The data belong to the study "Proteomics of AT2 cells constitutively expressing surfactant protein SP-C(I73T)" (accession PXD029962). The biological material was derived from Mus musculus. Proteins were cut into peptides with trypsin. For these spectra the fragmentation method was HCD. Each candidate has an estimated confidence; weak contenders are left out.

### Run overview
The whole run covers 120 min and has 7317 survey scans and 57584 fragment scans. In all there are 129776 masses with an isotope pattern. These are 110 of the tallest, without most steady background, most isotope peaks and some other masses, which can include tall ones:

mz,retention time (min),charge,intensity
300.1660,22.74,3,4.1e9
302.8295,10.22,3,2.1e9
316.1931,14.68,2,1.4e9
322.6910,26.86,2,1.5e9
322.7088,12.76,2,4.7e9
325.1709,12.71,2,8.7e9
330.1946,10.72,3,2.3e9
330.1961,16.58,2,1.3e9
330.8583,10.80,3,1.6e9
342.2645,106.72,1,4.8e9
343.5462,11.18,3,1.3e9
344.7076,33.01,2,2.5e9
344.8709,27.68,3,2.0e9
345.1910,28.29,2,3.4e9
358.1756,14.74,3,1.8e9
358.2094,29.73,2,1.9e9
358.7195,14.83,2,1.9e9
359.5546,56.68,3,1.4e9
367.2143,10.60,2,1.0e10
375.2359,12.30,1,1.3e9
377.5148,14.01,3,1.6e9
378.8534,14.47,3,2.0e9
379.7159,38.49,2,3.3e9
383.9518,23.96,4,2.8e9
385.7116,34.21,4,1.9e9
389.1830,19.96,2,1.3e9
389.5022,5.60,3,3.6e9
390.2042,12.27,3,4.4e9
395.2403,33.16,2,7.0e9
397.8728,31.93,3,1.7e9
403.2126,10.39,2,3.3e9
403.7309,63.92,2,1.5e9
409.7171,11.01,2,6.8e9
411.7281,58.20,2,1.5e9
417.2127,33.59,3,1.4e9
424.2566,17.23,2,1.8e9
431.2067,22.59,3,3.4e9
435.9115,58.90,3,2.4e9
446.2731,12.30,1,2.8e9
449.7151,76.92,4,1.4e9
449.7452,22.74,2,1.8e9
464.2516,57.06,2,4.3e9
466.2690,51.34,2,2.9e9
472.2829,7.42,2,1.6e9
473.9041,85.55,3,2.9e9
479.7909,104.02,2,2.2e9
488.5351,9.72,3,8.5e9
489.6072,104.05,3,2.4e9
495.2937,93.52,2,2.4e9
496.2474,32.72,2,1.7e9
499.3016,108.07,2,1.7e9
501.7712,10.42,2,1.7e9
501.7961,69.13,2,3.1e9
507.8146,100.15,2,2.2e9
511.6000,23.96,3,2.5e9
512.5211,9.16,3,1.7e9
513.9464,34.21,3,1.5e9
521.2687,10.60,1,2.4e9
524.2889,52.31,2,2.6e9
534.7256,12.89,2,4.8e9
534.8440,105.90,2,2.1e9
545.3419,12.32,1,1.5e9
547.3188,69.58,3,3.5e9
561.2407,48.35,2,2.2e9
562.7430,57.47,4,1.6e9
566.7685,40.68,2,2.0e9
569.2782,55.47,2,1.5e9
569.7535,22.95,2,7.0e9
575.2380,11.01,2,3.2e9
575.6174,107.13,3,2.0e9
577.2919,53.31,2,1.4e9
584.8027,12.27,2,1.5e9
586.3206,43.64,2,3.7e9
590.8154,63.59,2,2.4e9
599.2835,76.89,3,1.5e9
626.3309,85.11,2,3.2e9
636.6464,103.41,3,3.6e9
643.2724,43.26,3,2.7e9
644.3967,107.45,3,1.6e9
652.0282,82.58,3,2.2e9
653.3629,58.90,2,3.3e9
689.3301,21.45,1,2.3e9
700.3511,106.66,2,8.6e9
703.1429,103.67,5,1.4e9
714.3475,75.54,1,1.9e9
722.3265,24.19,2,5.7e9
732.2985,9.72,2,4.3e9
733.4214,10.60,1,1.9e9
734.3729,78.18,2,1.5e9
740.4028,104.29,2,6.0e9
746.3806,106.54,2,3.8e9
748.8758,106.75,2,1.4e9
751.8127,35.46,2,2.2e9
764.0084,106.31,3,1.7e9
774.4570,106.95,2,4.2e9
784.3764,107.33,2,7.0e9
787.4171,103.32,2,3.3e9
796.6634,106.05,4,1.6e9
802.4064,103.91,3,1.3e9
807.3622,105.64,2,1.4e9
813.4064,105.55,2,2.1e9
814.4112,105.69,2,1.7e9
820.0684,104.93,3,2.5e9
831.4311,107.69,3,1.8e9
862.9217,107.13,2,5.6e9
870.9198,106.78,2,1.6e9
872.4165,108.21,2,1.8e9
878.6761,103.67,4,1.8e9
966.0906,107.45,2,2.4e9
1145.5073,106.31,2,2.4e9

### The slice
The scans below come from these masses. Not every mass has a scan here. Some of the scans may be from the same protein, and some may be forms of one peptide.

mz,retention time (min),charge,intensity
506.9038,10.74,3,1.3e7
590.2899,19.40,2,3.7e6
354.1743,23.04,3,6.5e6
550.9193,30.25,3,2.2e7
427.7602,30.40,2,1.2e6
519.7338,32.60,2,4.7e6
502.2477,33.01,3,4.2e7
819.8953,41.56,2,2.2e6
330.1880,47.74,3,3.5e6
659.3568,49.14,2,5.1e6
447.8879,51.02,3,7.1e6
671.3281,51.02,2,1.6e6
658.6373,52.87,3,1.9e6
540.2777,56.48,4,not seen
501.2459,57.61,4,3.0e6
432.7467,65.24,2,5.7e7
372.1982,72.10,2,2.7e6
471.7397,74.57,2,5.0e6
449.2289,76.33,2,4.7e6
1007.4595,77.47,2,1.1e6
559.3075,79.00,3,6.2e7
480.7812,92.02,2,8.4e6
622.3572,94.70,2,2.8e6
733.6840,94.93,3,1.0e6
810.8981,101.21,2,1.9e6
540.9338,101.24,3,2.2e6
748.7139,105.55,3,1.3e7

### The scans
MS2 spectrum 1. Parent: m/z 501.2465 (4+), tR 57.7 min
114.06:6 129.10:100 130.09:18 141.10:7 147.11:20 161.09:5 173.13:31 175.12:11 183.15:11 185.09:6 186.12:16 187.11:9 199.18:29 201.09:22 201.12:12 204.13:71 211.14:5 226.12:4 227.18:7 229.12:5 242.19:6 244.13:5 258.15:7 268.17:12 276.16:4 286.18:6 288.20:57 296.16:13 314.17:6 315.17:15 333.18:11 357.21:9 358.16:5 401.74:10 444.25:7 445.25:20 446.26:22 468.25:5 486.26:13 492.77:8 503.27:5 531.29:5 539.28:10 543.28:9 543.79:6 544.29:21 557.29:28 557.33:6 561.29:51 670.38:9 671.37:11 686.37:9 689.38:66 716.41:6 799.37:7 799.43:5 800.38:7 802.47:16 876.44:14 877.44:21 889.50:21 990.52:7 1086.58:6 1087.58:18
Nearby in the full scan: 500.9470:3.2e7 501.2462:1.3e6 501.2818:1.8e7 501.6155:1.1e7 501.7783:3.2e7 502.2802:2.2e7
Peak identities: no ion series assigned
Proposed sequence: unknown

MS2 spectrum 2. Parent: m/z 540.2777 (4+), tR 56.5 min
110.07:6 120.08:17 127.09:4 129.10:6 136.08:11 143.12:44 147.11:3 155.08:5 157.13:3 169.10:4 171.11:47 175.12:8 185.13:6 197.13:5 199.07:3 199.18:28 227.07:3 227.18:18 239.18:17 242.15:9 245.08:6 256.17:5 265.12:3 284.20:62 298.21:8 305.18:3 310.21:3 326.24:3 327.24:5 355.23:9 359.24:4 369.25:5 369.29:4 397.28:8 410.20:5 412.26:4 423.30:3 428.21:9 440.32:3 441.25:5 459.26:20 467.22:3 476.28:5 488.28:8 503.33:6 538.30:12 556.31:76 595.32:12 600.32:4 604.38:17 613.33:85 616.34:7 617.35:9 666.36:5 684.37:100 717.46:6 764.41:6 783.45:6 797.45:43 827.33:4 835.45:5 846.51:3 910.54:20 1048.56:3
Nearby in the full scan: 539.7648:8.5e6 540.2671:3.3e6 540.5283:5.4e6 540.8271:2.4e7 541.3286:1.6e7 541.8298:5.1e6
Peak identities:
mz,ion
604.38,y5
136.08,immonium Y
110.07,immonium H
503.33,y4
717.46,y6
129.10,y1-H2O
147.11,y1
846.51,y7
1048.56,y9
Proposed sequence: VNDEHPAYLASDEITTVRK - fairly confident, 90%

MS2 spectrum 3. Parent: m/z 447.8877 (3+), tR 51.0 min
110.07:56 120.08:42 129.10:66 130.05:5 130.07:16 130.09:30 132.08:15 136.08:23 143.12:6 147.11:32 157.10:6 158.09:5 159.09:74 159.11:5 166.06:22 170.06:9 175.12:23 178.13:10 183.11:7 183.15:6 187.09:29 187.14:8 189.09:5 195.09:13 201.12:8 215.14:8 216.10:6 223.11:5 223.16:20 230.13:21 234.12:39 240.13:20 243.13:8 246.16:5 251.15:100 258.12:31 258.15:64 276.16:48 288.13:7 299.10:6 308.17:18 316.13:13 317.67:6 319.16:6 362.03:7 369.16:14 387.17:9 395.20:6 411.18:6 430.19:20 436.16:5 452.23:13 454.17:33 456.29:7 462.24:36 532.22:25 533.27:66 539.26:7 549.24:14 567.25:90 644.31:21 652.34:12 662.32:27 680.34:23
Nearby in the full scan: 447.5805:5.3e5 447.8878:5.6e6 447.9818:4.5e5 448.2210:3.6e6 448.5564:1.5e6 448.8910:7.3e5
Peak identities:
mz,ion
251.15,b2
567.25,b6
159.09,immonium W
129.10,y1-H2O
533.27,y4
258.15,y2-H2O
110.07,immonium H
276.16,y2
462.24,y3
147.11,y1
258.12,internal AW
130.09,y1-NH3
662.32,y5
680.34,b7
644.31,y5-H2O
230.13,internal AW-CO
223.16,a2
308.17,b3
549.24,b6-H2O
369.16,internal EAW-H2O
452.23,b5
195.09,internal HG
316.13,internal WE
652.34,a7
387.17,internal EAW
215.14,internal LE-CO
243.13,internal LE
539.26,a6
288.13,internal WE-CO
395.20,b4
223.11,y3-NH3^2
Proposed sequence: LHGSGDLEAWEK - confident, 99%

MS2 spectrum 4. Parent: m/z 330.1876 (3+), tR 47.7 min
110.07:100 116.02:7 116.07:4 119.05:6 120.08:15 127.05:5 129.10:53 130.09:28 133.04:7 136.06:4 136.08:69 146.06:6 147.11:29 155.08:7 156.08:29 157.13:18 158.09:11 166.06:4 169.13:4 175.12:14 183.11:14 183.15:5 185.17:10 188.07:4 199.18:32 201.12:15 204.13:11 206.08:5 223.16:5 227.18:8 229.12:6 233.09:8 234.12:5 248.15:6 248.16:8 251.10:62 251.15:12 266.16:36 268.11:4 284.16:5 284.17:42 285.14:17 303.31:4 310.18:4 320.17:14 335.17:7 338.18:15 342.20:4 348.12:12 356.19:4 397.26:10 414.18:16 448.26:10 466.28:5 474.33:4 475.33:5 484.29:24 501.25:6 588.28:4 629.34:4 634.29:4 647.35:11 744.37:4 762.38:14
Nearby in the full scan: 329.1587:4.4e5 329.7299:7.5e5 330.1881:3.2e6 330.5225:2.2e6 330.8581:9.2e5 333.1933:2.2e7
Peak identities:
mz,ion
110.07,immonium H
136.08,immonium Y
251.10,internal YS
129.10,y1-H2O
284.17,y2
266.16,y2-H2O
199.18,a2
147.11,y1
130.09,y1-NH3
484.29,y4
338.18,internal SLH
201.12,internal SL
762.38,y6
183.11,internal SL-H2O
320.17,internal SLH-H2O
251.15,internal LH
647.35,y5
397.26,y3
227.18,b2
233.09,internal YS-H2O
501.25,internal YSLH
229.12,internal LD
223.16,internal LH-CO
466.28,y4-H2O
744.37,y6-H2O
629.34,y5-H2O
342.20,b3
Proposed sequence: LLDYSLHK - confident, 99%

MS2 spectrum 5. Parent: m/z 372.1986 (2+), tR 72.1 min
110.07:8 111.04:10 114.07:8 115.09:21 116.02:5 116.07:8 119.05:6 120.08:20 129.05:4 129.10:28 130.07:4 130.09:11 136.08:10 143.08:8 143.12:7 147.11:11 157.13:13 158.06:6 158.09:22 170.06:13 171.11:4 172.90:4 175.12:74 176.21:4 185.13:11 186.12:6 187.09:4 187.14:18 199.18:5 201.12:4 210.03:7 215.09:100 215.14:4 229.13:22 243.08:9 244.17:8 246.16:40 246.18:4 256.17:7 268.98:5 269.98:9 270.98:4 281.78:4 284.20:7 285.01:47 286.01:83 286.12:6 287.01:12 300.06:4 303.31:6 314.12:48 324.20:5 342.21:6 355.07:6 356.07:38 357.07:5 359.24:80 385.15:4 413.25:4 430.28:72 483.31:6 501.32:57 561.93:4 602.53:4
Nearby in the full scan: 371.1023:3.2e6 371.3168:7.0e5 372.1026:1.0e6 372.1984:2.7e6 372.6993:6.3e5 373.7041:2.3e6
Peak identities:
mz,ion
215.09,a2
359.24,y3
175.12,y1
430.28,y4
501.32,y5
314.12,b3
246.16,y2
158.09,y1-NH3
229.13,y2-NH3
115.09,internal AA-CO
157.13,internal AL-CO
185.13,internal AL
243.08,b2
143.08,internal AA
256.17,internal AAL
143.12,internal VA-CO
342.21,y3-NH3
286.12,a3
116.02,a1
385.15,b4
171.11,internal VA
413.25,y4-NH3
Proposed sequence: C[Pyro-carbamidomethyl]VAALAR - leaning, 75%

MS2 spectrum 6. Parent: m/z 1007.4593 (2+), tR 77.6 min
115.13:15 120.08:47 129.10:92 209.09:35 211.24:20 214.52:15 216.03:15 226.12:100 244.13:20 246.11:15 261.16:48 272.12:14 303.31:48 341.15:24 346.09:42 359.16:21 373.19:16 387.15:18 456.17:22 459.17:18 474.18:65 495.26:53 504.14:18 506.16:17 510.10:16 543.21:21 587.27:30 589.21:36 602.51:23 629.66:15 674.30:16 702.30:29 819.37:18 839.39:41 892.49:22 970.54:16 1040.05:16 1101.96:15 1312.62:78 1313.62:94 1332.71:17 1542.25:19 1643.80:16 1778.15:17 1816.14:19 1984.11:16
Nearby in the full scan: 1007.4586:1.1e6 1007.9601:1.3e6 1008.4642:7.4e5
Peak identities:
mz,ion
226.12,b2-H2O
1313.62,y12+i
129.10,y1-H2O
1312.62,y12
474.18,b4
495.26,y4
261.16,y2
120.08,immonium F
346.09,internal DDD
839.39,y8
589.21,b5
702.30,b6
341.15,b3-H2O
456.17,b4-H2O
359.16,b3
244.13,b2
819.37,y15-H2O^2
459.17,internal DDDL
674.30,a6
373.19,internal PQF
Proposed sequence: DKDDDLPQFTSAGESFNK - fairly confident, 90%

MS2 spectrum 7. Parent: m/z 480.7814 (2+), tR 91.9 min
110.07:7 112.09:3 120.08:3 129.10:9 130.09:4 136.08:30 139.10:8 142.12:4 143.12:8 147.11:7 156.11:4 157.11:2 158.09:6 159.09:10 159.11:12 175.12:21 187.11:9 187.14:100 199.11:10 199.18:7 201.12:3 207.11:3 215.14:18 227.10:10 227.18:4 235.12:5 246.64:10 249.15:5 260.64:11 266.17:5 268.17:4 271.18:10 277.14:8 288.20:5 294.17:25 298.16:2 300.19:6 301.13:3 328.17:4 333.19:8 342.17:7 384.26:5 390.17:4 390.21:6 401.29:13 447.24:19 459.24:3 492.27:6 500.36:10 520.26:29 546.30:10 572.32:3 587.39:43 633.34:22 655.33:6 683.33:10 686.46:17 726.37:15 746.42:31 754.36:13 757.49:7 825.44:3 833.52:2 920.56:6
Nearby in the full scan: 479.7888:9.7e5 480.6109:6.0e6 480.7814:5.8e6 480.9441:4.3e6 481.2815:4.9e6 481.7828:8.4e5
Peak identities:
mz,ion
187.14,a2
746.42,y7
633.34,y6
447.24,y4
215.14,b2
546.30,y5
159.09,immonium W
129.10,y1-H2O
333.19,y2
147.11,y1
390.21,y3
300.19,internal LSV
130.09,y1-NH3
301.13,internal GGW
Proposed sequence: TLLSVGGWK - confident, 99%
Likely also present: RHPEYAVSVLLR (3+), giving y1 175.12, y2 288.20, b2 294.17, y3 401.29, y4 500.36, b4 520.26, y5 587.39, b5 683.33, y6 686.46, b6 754.36, y7 757.49, y8 920.56

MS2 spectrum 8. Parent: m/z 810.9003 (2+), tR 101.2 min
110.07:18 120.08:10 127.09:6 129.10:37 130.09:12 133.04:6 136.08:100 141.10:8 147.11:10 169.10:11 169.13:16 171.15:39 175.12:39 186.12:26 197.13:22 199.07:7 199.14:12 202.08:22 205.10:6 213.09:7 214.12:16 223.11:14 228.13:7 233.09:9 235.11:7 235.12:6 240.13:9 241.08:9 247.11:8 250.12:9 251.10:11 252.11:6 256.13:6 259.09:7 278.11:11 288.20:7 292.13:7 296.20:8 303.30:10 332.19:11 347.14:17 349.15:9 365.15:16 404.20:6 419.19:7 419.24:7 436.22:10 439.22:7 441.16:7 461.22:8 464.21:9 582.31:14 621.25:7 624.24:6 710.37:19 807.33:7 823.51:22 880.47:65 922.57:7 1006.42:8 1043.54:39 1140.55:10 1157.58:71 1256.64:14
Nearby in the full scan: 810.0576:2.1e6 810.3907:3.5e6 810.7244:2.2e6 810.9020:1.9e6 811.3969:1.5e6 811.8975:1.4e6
Peak identities:
mz,ion
136.08,immonium Y
1157.58,y9
880.47,y7
1043.54,y8
175.12,y1
186.12,internal NV-CO
202.08,internal SN
710.37,y5
347.14,b3-H2O
214.12,internal NV
365.15,b3
1256.64,y10
582.31,y4
223.11,a2
278.11,internal NY
251.10,b2
1140.55,y9-NH3
436.22,a4
349.15,internal NYA
464.21,b4
233.09,b2-H2O
250.12,internal NY-CO
228.13,internal VQ
288.20,y2
292.13,internal QY
235.11,internal YA
419.24,y3
Proposed sequence: YSNVNYAVQYMIR - confident, 99%

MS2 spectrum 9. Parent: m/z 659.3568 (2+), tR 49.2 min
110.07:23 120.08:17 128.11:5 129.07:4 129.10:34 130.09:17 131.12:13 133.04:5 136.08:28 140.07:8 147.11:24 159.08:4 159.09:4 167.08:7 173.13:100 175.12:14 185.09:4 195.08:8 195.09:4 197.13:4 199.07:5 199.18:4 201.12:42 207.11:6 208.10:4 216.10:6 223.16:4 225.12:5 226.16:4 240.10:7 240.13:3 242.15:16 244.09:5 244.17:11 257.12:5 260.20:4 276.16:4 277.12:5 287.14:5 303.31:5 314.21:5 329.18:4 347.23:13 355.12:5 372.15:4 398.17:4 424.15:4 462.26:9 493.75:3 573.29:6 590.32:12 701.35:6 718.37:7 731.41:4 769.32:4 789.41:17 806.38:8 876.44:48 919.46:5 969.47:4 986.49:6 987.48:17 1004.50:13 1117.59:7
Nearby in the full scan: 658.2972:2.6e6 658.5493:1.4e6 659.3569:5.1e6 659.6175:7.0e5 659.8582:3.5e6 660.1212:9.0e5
Peak identities:
mz,ion
173.13,a2
876.44,y8
201.12,b2
129.10,y1-H2O
147.11,y1
987.48,y9-NH3
130.09,y1-NH3
789.41,y7
242.15,internal IQ
347.23,y3
1004.50,y9
590.32,y5
462.26,y4
1117.59,y10
718.37,y6
573.29,y5-NH3
986.49,y9-H2O
216.10,internal QS
701.35,y6-NH3
257.12,internal QQ
287.14,internal QSA
314.21,b3
244.09,internal QD
159.08,internal SA
329.18,internal IQS
372.15,internal QQD
260.20,y2
493.75,y9-H2O^2
Proposed sequence: SIIQSAQQDSIK - confident, 99%

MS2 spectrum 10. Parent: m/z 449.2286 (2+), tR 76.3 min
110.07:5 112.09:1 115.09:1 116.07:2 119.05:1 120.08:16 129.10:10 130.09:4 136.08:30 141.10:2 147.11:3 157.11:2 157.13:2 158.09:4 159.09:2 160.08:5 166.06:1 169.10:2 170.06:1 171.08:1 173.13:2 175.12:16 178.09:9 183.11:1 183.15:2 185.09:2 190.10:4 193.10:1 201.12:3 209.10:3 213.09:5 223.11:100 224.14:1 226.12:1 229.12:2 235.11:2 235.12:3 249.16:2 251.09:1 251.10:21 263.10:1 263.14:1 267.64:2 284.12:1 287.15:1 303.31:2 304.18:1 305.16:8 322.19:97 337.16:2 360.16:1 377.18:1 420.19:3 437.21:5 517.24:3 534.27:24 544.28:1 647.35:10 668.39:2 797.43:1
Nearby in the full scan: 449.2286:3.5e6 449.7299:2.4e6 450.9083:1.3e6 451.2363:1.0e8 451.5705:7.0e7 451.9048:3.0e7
Peak identities:
mz,ion
223.11,a2
322.19,y2
136.08,immonium Y
534.27,y4
251.10,b2
175.12,y1
120.08,immonium F
647.35,y5
305.16,y2-NH3
437.21,y3
213.09,internal PD
158.09,y1-NH3
420.19,y3-NH3
517.24,y4-NH3
235.11,internal DF-CO
185.09,internal PD-CO
267.64,y4^2
157.11,y1-H2O
304.18,y2-H2O
112.09,immonium R-NH3
263.10,internal DF
360.16,internal PDF
Proposed sequence: SYLPDFR - confident, 98%

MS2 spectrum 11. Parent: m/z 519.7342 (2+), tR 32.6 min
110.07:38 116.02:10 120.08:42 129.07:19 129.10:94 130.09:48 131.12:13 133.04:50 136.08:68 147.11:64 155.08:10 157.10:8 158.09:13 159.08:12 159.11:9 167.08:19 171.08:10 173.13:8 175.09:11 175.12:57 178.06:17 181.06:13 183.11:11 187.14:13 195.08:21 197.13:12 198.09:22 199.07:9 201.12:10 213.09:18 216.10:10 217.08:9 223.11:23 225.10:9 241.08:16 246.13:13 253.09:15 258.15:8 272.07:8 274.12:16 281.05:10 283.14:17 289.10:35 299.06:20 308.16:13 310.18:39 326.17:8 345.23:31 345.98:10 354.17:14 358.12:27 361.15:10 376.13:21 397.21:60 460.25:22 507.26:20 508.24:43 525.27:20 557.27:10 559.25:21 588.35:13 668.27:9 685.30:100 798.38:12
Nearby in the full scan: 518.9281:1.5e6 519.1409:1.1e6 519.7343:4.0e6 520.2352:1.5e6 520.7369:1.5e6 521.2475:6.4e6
Peak identities:
mz,ion
685.30,y5
129.10,y1-H2O
136.08,immonium Y
147.11,y1
397.21,y3
133.04,immonium C(cam)
130.09,y1-NH3
508.24,y4-NH3
310.18,y2
358.12,internal C[Carbamidomethyl]QS-H2O
376.13,internal C[Carbamidomethyl]QS
525.27,y4
507.26,y4-H2O
213.09,a2
241.08,b2
354.17,b3
798.38,y6
668.27,y5-NH3
326.17,a3
Proposed sequence: [Gln->pyro-Glu]-QEIC[Carbamidomethyl]QSYK - confident, 99%

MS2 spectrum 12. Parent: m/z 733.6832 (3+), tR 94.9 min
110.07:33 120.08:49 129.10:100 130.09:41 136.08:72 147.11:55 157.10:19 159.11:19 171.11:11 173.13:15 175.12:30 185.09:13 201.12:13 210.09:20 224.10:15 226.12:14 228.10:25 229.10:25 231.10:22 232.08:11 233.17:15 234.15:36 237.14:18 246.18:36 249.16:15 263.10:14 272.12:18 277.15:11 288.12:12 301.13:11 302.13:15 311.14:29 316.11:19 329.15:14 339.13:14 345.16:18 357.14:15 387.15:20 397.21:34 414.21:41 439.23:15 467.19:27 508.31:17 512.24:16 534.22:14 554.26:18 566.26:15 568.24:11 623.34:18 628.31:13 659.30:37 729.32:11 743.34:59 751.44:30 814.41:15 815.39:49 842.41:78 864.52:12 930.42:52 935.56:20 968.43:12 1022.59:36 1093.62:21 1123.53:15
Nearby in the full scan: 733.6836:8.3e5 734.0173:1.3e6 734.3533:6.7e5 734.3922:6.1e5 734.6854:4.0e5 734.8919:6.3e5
Peak identities:
mz,ion
129.10,y1-H2O
842.41,b7
136.08,immonium Y
743.34,b6
147.11,y1
930.42,y8
120.08,immonium F
815.39,y7
130.09,y1-NH3
414.21,b3
659.30,y5
234.15,y2
397.21,y3
110.07,immonium H
467.19,internal HVDD
157.10,internal GV
272.12,internal VDG
237.14,internal HV
512.24,y4
249.16,a2
814.41,a7
302.13,internal SVD
263.10,internal FD
329.15,internal PSGS
628.31,b5
185.09,internal PS
277.15,b2
301.13,internal YH
Proposed sequence: IYHVDDVPSGSVDGVFDYSK - confident, 99%

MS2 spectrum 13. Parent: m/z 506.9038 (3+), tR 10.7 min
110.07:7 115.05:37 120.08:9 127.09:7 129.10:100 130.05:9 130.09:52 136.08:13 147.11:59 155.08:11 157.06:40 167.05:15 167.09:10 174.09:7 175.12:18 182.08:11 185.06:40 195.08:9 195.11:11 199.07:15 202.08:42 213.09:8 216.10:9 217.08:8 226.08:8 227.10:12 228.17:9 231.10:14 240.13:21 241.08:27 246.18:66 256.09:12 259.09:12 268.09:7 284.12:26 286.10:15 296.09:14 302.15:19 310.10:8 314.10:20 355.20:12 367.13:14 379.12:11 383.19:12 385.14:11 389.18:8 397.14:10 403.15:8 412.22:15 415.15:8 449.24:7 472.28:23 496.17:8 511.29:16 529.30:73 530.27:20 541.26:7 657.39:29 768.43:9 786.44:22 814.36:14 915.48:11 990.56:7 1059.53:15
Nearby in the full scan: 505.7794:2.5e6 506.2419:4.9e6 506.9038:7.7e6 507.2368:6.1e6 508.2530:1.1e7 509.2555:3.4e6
Peak identities:
mz,ion
129.10,y1-H2O
529.30,y5
246.18,y2
147.11,y1
130.09,y1-NH3
202.08,b2
185.06,b2-NH3
657.39,y6
241.08,internal EE-H2O
284.12,internal GPE
472.28,y4
786.44,y7
530.27,y10^2
314.10,b3-NH3
511.29,y5-H2O
199.07,internal SE-H2O
1059.53,y10
412.22,internal EKGP
231.10,internal EE-CO
383.19,internal GPEV
227.10,internal PE
259.09,internal EE
915.48,y8
155.08,internal GP
768.43,y7-H2O
228.17,y2-H2O
403.15,internal EEGS
217.08,internal SE
174.09,a2
449.24,y8-H2O^2
127.09,internal GP-CO
Proposed sequence: SNEEGSEEKGPEVK - confident, 99%

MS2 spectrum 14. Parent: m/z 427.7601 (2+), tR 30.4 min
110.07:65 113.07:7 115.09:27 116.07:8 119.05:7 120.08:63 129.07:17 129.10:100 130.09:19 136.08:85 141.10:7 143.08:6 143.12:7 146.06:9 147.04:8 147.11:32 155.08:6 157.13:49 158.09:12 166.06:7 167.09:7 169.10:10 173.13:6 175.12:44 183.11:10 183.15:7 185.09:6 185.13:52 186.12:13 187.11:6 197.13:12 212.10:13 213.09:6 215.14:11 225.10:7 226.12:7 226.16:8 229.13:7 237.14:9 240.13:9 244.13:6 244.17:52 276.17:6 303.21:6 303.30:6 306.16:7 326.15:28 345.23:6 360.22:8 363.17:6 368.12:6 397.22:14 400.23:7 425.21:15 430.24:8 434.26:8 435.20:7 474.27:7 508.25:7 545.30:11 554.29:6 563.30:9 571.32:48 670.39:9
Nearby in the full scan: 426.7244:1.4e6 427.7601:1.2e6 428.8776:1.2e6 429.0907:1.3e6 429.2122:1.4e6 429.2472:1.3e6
Peak identities:
mz,ion
129.10,y1-H2O
185.13,b2
157.13,a2
571.32,y5
147.11,y1
326.15,internal PNN
130.09,y1-NH3
425.21,internal VPNN
670.39,y6
360.22,y3
474.27,y4
554.29,y5-NH3
Proposed sequence: IAVPNNVK - confident, 99%

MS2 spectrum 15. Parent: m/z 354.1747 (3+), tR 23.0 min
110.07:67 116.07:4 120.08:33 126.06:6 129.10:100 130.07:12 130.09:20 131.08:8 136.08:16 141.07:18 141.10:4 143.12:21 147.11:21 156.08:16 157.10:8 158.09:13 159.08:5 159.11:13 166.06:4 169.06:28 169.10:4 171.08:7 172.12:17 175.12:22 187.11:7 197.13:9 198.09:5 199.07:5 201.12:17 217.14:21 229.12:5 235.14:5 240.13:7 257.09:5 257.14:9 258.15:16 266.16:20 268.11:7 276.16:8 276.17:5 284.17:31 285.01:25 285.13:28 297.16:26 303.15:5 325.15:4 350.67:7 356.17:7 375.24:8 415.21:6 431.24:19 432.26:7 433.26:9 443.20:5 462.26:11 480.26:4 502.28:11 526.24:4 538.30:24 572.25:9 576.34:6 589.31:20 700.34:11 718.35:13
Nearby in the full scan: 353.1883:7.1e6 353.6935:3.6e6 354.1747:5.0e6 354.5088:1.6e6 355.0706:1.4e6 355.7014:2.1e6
Peak identities:
mz,ion
129.10,y1-H2O
110.07,immonium H
120.08,immonium F
284.17,y2
169.06,b2-H2O
147.11,y1
130.09,y1-NH3
589.31,y5
266.16,y2-H2O
431.24,y3
718.35,y6
502.28,y4
700.34,y6-H2O
350.67,y6-H2O^2
356.17,internal AFH
159.08,a2
443.20,internal SAFH
325.15,b4-H2O
Proposed sequence: EGGVESAFHK - confident, 99%

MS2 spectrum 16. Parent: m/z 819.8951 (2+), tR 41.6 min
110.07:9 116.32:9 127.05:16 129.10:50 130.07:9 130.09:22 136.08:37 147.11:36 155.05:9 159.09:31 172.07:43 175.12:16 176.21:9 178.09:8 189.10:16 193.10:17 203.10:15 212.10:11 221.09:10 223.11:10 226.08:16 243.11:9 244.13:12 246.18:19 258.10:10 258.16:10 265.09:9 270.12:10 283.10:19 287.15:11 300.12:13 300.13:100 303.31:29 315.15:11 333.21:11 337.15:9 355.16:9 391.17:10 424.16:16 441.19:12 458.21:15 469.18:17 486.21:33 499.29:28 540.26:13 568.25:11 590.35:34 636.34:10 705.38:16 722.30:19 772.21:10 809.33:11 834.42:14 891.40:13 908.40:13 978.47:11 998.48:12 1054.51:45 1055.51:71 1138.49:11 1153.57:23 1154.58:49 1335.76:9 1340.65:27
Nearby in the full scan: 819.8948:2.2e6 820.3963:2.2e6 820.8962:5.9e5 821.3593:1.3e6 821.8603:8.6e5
Peak identities:
mz,ion
300.13,b3
129.10,y1-H2O
1054.51,y9
172.07,b2
136.08,immonium Y
147.11,y1
590.35,y5
486.21,b4
159.09,immonium W
1153.57,y10
130.09,y1-NH3
283.10,b3-NH3
246.18,y2
469.18,b4-NH3
193.10,internal GY-CO
705.38,y6
458.21,a4
834.42,y7
244.13,internal DK
287.15,internal QW-CO
315.15,internal QW
568.25,b5-NH3
333.21,y3
221.09,internal GY
243.11,internal NQ
155.05,b2-NH3
Proposed sequence: GNQWVGYEDKESVK - confident, 99%

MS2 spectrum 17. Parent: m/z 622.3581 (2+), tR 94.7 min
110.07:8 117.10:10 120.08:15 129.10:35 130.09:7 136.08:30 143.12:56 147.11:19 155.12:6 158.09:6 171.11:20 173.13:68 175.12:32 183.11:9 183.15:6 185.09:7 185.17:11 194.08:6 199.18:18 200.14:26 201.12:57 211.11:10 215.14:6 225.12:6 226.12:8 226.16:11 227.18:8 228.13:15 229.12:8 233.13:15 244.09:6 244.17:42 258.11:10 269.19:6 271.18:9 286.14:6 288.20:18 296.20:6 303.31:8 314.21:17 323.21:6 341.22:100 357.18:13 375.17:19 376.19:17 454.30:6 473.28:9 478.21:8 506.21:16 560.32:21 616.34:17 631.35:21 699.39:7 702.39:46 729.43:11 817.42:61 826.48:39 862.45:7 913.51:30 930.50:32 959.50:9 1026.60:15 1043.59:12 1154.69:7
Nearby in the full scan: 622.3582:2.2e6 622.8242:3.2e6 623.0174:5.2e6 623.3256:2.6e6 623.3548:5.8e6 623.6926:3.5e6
Peak identities:
mz,ion
173.13,a2
817.42,y8
201.12,b2
702.39,y7
930.50,y9
175.12,y1
631.35,y6
560.32,y5
288.20,y2
314.21,b3
1043.59,y10
258.11,internal DAA
473.28,y4
271.18,y2-NH3
183.11,b2-H2O
158.09,y1-NH3
296.20,b3-H2O
Proposed sequence: SLLLDAASGQLR - confident, 99%
Likely also present: GLDPYNMLPPK (2+), giving y1 147.11, b2 171.11, y2 244.17, b3 286.14, y3 341.22, y4 454.30, y6 699.39, y7 862.45, y8 959.50

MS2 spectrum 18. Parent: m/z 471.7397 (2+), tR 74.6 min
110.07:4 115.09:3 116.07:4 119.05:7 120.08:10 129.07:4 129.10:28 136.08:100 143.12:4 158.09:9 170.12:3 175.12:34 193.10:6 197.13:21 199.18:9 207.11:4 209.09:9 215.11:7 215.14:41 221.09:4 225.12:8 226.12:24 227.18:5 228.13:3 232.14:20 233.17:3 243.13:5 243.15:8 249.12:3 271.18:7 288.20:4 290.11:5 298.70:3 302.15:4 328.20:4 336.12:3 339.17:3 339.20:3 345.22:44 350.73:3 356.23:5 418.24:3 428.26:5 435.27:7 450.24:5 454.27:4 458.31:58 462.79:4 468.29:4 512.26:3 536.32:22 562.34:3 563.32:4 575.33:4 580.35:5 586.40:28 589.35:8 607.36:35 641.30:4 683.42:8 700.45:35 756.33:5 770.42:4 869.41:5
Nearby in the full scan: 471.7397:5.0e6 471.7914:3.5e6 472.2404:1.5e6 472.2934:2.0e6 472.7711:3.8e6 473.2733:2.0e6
Peak identities:
mz,ion
136.08,immonium Y
607.36,y5
175.12,y1
536.32,y4
120.08,immonium F
158.09,y1-NH3
589.35,y5-H2O
271.18,y2-NH3
435.27,y3
288.20,y2
770.42,y6
418.24,y3-NH3
336.12,b3
Proposed sequence: DGYATFLR - confident, 99%
Likely also present: YGVIILDEAHER (3+), giving b2 221.09, y4 512.26, y5 641.30, y6 756.33, y7 869.41

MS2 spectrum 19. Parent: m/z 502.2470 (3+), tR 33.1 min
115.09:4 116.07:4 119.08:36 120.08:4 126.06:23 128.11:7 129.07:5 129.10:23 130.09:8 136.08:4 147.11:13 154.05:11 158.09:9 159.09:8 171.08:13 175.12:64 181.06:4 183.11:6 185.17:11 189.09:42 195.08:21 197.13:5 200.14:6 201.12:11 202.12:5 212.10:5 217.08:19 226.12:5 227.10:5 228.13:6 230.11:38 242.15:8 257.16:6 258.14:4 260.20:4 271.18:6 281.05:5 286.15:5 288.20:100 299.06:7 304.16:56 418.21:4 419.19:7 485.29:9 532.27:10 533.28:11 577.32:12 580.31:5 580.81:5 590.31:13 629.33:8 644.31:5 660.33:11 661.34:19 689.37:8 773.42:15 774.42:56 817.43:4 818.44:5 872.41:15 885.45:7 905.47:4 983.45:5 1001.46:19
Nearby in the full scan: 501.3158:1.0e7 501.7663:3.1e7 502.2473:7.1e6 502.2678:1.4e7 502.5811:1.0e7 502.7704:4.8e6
Peak identities:
mz,ion
288.20,y2
175.12,y1
189.09,a2
217.08,b2
532.27,y4
158.09,y1-NH3
629.33,y5
271.18,y2-NH3
202.12,y3^2
580.81,y10^2+i
580.31,y10^2
418.21,internal SSSR
Proposed sequence: SEESSSRLPEDIR - confident, 99%

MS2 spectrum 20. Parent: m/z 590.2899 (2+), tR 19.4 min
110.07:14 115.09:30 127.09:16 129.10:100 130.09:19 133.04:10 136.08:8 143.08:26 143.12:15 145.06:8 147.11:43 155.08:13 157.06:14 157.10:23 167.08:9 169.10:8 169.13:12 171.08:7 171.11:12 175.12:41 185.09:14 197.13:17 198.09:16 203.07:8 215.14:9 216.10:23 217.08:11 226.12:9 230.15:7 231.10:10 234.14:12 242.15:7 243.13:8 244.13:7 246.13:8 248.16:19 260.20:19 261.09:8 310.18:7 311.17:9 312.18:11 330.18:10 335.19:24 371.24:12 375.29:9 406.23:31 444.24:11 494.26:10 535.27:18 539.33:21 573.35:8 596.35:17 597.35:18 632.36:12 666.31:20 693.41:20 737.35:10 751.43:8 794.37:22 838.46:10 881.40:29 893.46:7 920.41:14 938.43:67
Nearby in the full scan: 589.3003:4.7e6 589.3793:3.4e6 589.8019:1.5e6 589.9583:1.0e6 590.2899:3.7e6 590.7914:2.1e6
Peak identities:
mz,ion
129.10,y1-H2O
938.43,y10
147.11,y1
406.23,y4
115.09,a2
881.40,y9
143.08,b2
335.19,y3
216.10,internal SGA
794.37,y8
666.31,y6
130.09,y1-NH3
248.16,y2
535.27,y5
198.09,internal SGA-H2O
920.41,y10-H2O
737.35,y7
226.12,internal VGS-H2O
244.13,internal VGS
242.15,b3
230.15,y2-H2O
Proposed sequence: AAVGSGAMEASTK - confident, 99%

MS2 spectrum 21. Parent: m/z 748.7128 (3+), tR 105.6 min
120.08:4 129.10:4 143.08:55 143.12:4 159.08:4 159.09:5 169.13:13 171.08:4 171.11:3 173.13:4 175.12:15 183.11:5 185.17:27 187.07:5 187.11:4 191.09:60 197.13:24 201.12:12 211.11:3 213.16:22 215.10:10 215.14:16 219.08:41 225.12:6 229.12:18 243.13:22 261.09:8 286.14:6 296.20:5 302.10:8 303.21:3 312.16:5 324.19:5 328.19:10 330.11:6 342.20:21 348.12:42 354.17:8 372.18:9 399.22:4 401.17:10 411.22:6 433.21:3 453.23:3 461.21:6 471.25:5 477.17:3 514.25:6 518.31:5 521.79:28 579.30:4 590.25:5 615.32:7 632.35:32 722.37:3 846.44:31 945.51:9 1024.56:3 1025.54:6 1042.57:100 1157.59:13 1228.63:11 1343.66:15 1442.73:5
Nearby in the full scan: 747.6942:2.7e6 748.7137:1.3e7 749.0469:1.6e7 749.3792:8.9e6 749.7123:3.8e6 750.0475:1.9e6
Peak identities:
mz,ion
1042.57,y9
191.09,a2
348.12,b3
219.08,b2
632.35,y5
846.44,y7
521.79,y9^2
185.17,internal VL-CO
197.13,internal PV
213.16,internal VL
243.13,internal EI
342.20,internal IEV
229.12,internal EV
215.14,internal EI-CO
1343.66,y12
175.12,y1
1157.59,y10
169.13,internal PV-CO
201.12,internal EV-CO
1228.63,y11
215.10,internal VD
401.17,internal VDAD
328.19,internal LVD
945.51,y8
372.18,internal EIE
261.09,internal ME
354.17,internal EIE-H2O
302.10,internal DAD
615.32,y5-NH3
225.12,internal EI-H2O
461.21,b4
411.22,internal DPVV
330.11,b3-H2O
1025.54,y9-NH3
286.14,internal VDA
1442.73,y13
324.19,internal IEV-H2O
187.07,internal DA
590.25,b5
518.31,y4
312.16,internal DPV
471.25,internal EIEV
296.20,internal PVV
159.08,internal DA-CO
187.11,internal VD-CO
399.22,internal LVDA
579.30,y10^2
211.11,internal EV-H2O
1024.56,y9-H2O
303.21,y2
433.21,a4
Proposed sequence: SMEIEVLVDADPVVDNSQKR - confident, 99%

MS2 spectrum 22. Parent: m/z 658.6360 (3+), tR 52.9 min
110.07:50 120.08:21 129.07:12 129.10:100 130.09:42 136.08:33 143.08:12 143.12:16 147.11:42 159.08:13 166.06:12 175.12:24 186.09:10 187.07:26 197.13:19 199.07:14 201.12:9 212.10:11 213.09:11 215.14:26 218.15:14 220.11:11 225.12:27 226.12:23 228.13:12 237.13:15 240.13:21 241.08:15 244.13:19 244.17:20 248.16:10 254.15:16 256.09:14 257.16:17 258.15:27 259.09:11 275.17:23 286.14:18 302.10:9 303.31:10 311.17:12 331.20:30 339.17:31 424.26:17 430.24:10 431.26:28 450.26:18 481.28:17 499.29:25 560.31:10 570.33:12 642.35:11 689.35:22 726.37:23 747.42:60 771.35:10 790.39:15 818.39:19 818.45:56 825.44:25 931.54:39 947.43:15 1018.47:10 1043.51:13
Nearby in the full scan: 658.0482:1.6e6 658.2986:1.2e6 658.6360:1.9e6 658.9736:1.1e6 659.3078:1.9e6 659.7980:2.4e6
Peak identities:
mz,ion
129.10,y1-H2O
130.09,y1-NH3
147.11,y1
339.17,b4-H2O
431.26,y4
258.15,y2-NH3
225.12,b2-H2O
215.14,a2
275.17,y2
689.35,y6
818.39,y7
286.14,internal EGV
257.16,y2-H2O
947.43,y8
228.13,internal LGG
560.31,y5
1018.47,y9
771.35,b8
302.10,internal GED
Proposed sequence: ELGGLGEDANAEEEEGVQK - confident, 99%

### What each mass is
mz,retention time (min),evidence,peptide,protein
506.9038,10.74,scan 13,SNEEGSEEKGPEVK,Sfn
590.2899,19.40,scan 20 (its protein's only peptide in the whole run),AAVGSGAMEASTK,Tlcd4 (rests on one peptide)
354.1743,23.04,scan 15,EGGVESAFHK,Capg
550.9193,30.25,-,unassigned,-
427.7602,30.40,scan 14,IAVPNNVK,Wdr35
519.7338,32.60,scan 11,[Gln->pyro-Glu]-QEIC[Carbamidomethyl]QSYK,a variant or close relative of Anxa6
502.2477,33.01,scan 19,SEESSSRLPEDIR,Ckap4
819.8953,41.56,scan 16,GNQWVGYEDKESVK,Chi3l1
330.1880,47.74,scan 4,LLDYSLHK,Cnpy3
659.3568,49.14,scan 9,SIIQSAQQDSIK,Gcn1
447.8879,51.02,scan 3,LHGSGDLEAWEK,Lap3
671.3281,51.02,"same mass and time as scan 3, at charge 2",LHGSGDLEAWEK,Lap3
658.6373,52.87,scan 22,ELGGLGEDANAEEEEGVQK,Cnpy3
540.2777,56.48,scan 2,VNDEHPAYLASDEITTVRK,Opa1
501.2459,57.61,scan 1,unassigned,-
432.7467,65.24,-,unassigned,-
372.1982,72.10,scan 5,C[Pyro-carbamidomethyl]VAALAR (uncertain),"Acot7, if the peptide is right"
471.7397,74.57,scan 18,DGYATFLR,Ift25
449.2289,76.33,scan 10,SYLPDFR,Gfus
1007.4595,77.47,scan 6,DKDDDLPQFTSAGESFNK,Lap3
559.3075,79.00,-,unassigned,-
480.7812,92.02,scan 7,TLLSVGGWK,Chi3l1
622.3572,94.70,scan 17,SLLLDAASGQLR,Plbd2
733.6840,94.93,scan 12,IYHVDDVPSGSVDGVFDYSK,Wdr35
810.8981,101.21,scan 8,YSNVNYAVQYMIR,Chi3l1
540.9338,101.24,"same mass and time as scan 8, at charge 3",YSNVNYAVQYMIR,Chi3l1
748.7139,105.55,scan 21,SMEIEVLVDADPVVDNSQKR,Acot7

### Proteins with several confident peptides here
- Scans 3 and 6: 2 peptides of Cytosol aminopeptidase (Lap3, Q9CPY7). These scans cover residues 44-61 and 177-188 of its 519 residues.
- Scans 4 and 22: 2 peptides of Protein canopy homolog 3 (Cnpy3, Q9DAU1). These scans cover residues 107-114 and 246-264 of its 276 residues.
- Scans 7, 8 and 16: 3 peptides of Chitinase-3-like protein 1 (Chi3l1, Q61362). These scans cover residues 101-109, 243-255 and 331-344 of its 389 residues.
- Scans 12 and 14: 2 peptides of WD repeat-containing protein 35 (Wdr35, Q8BND3). These scans cover residues 9-16 and 479-498 of its 1181 residues.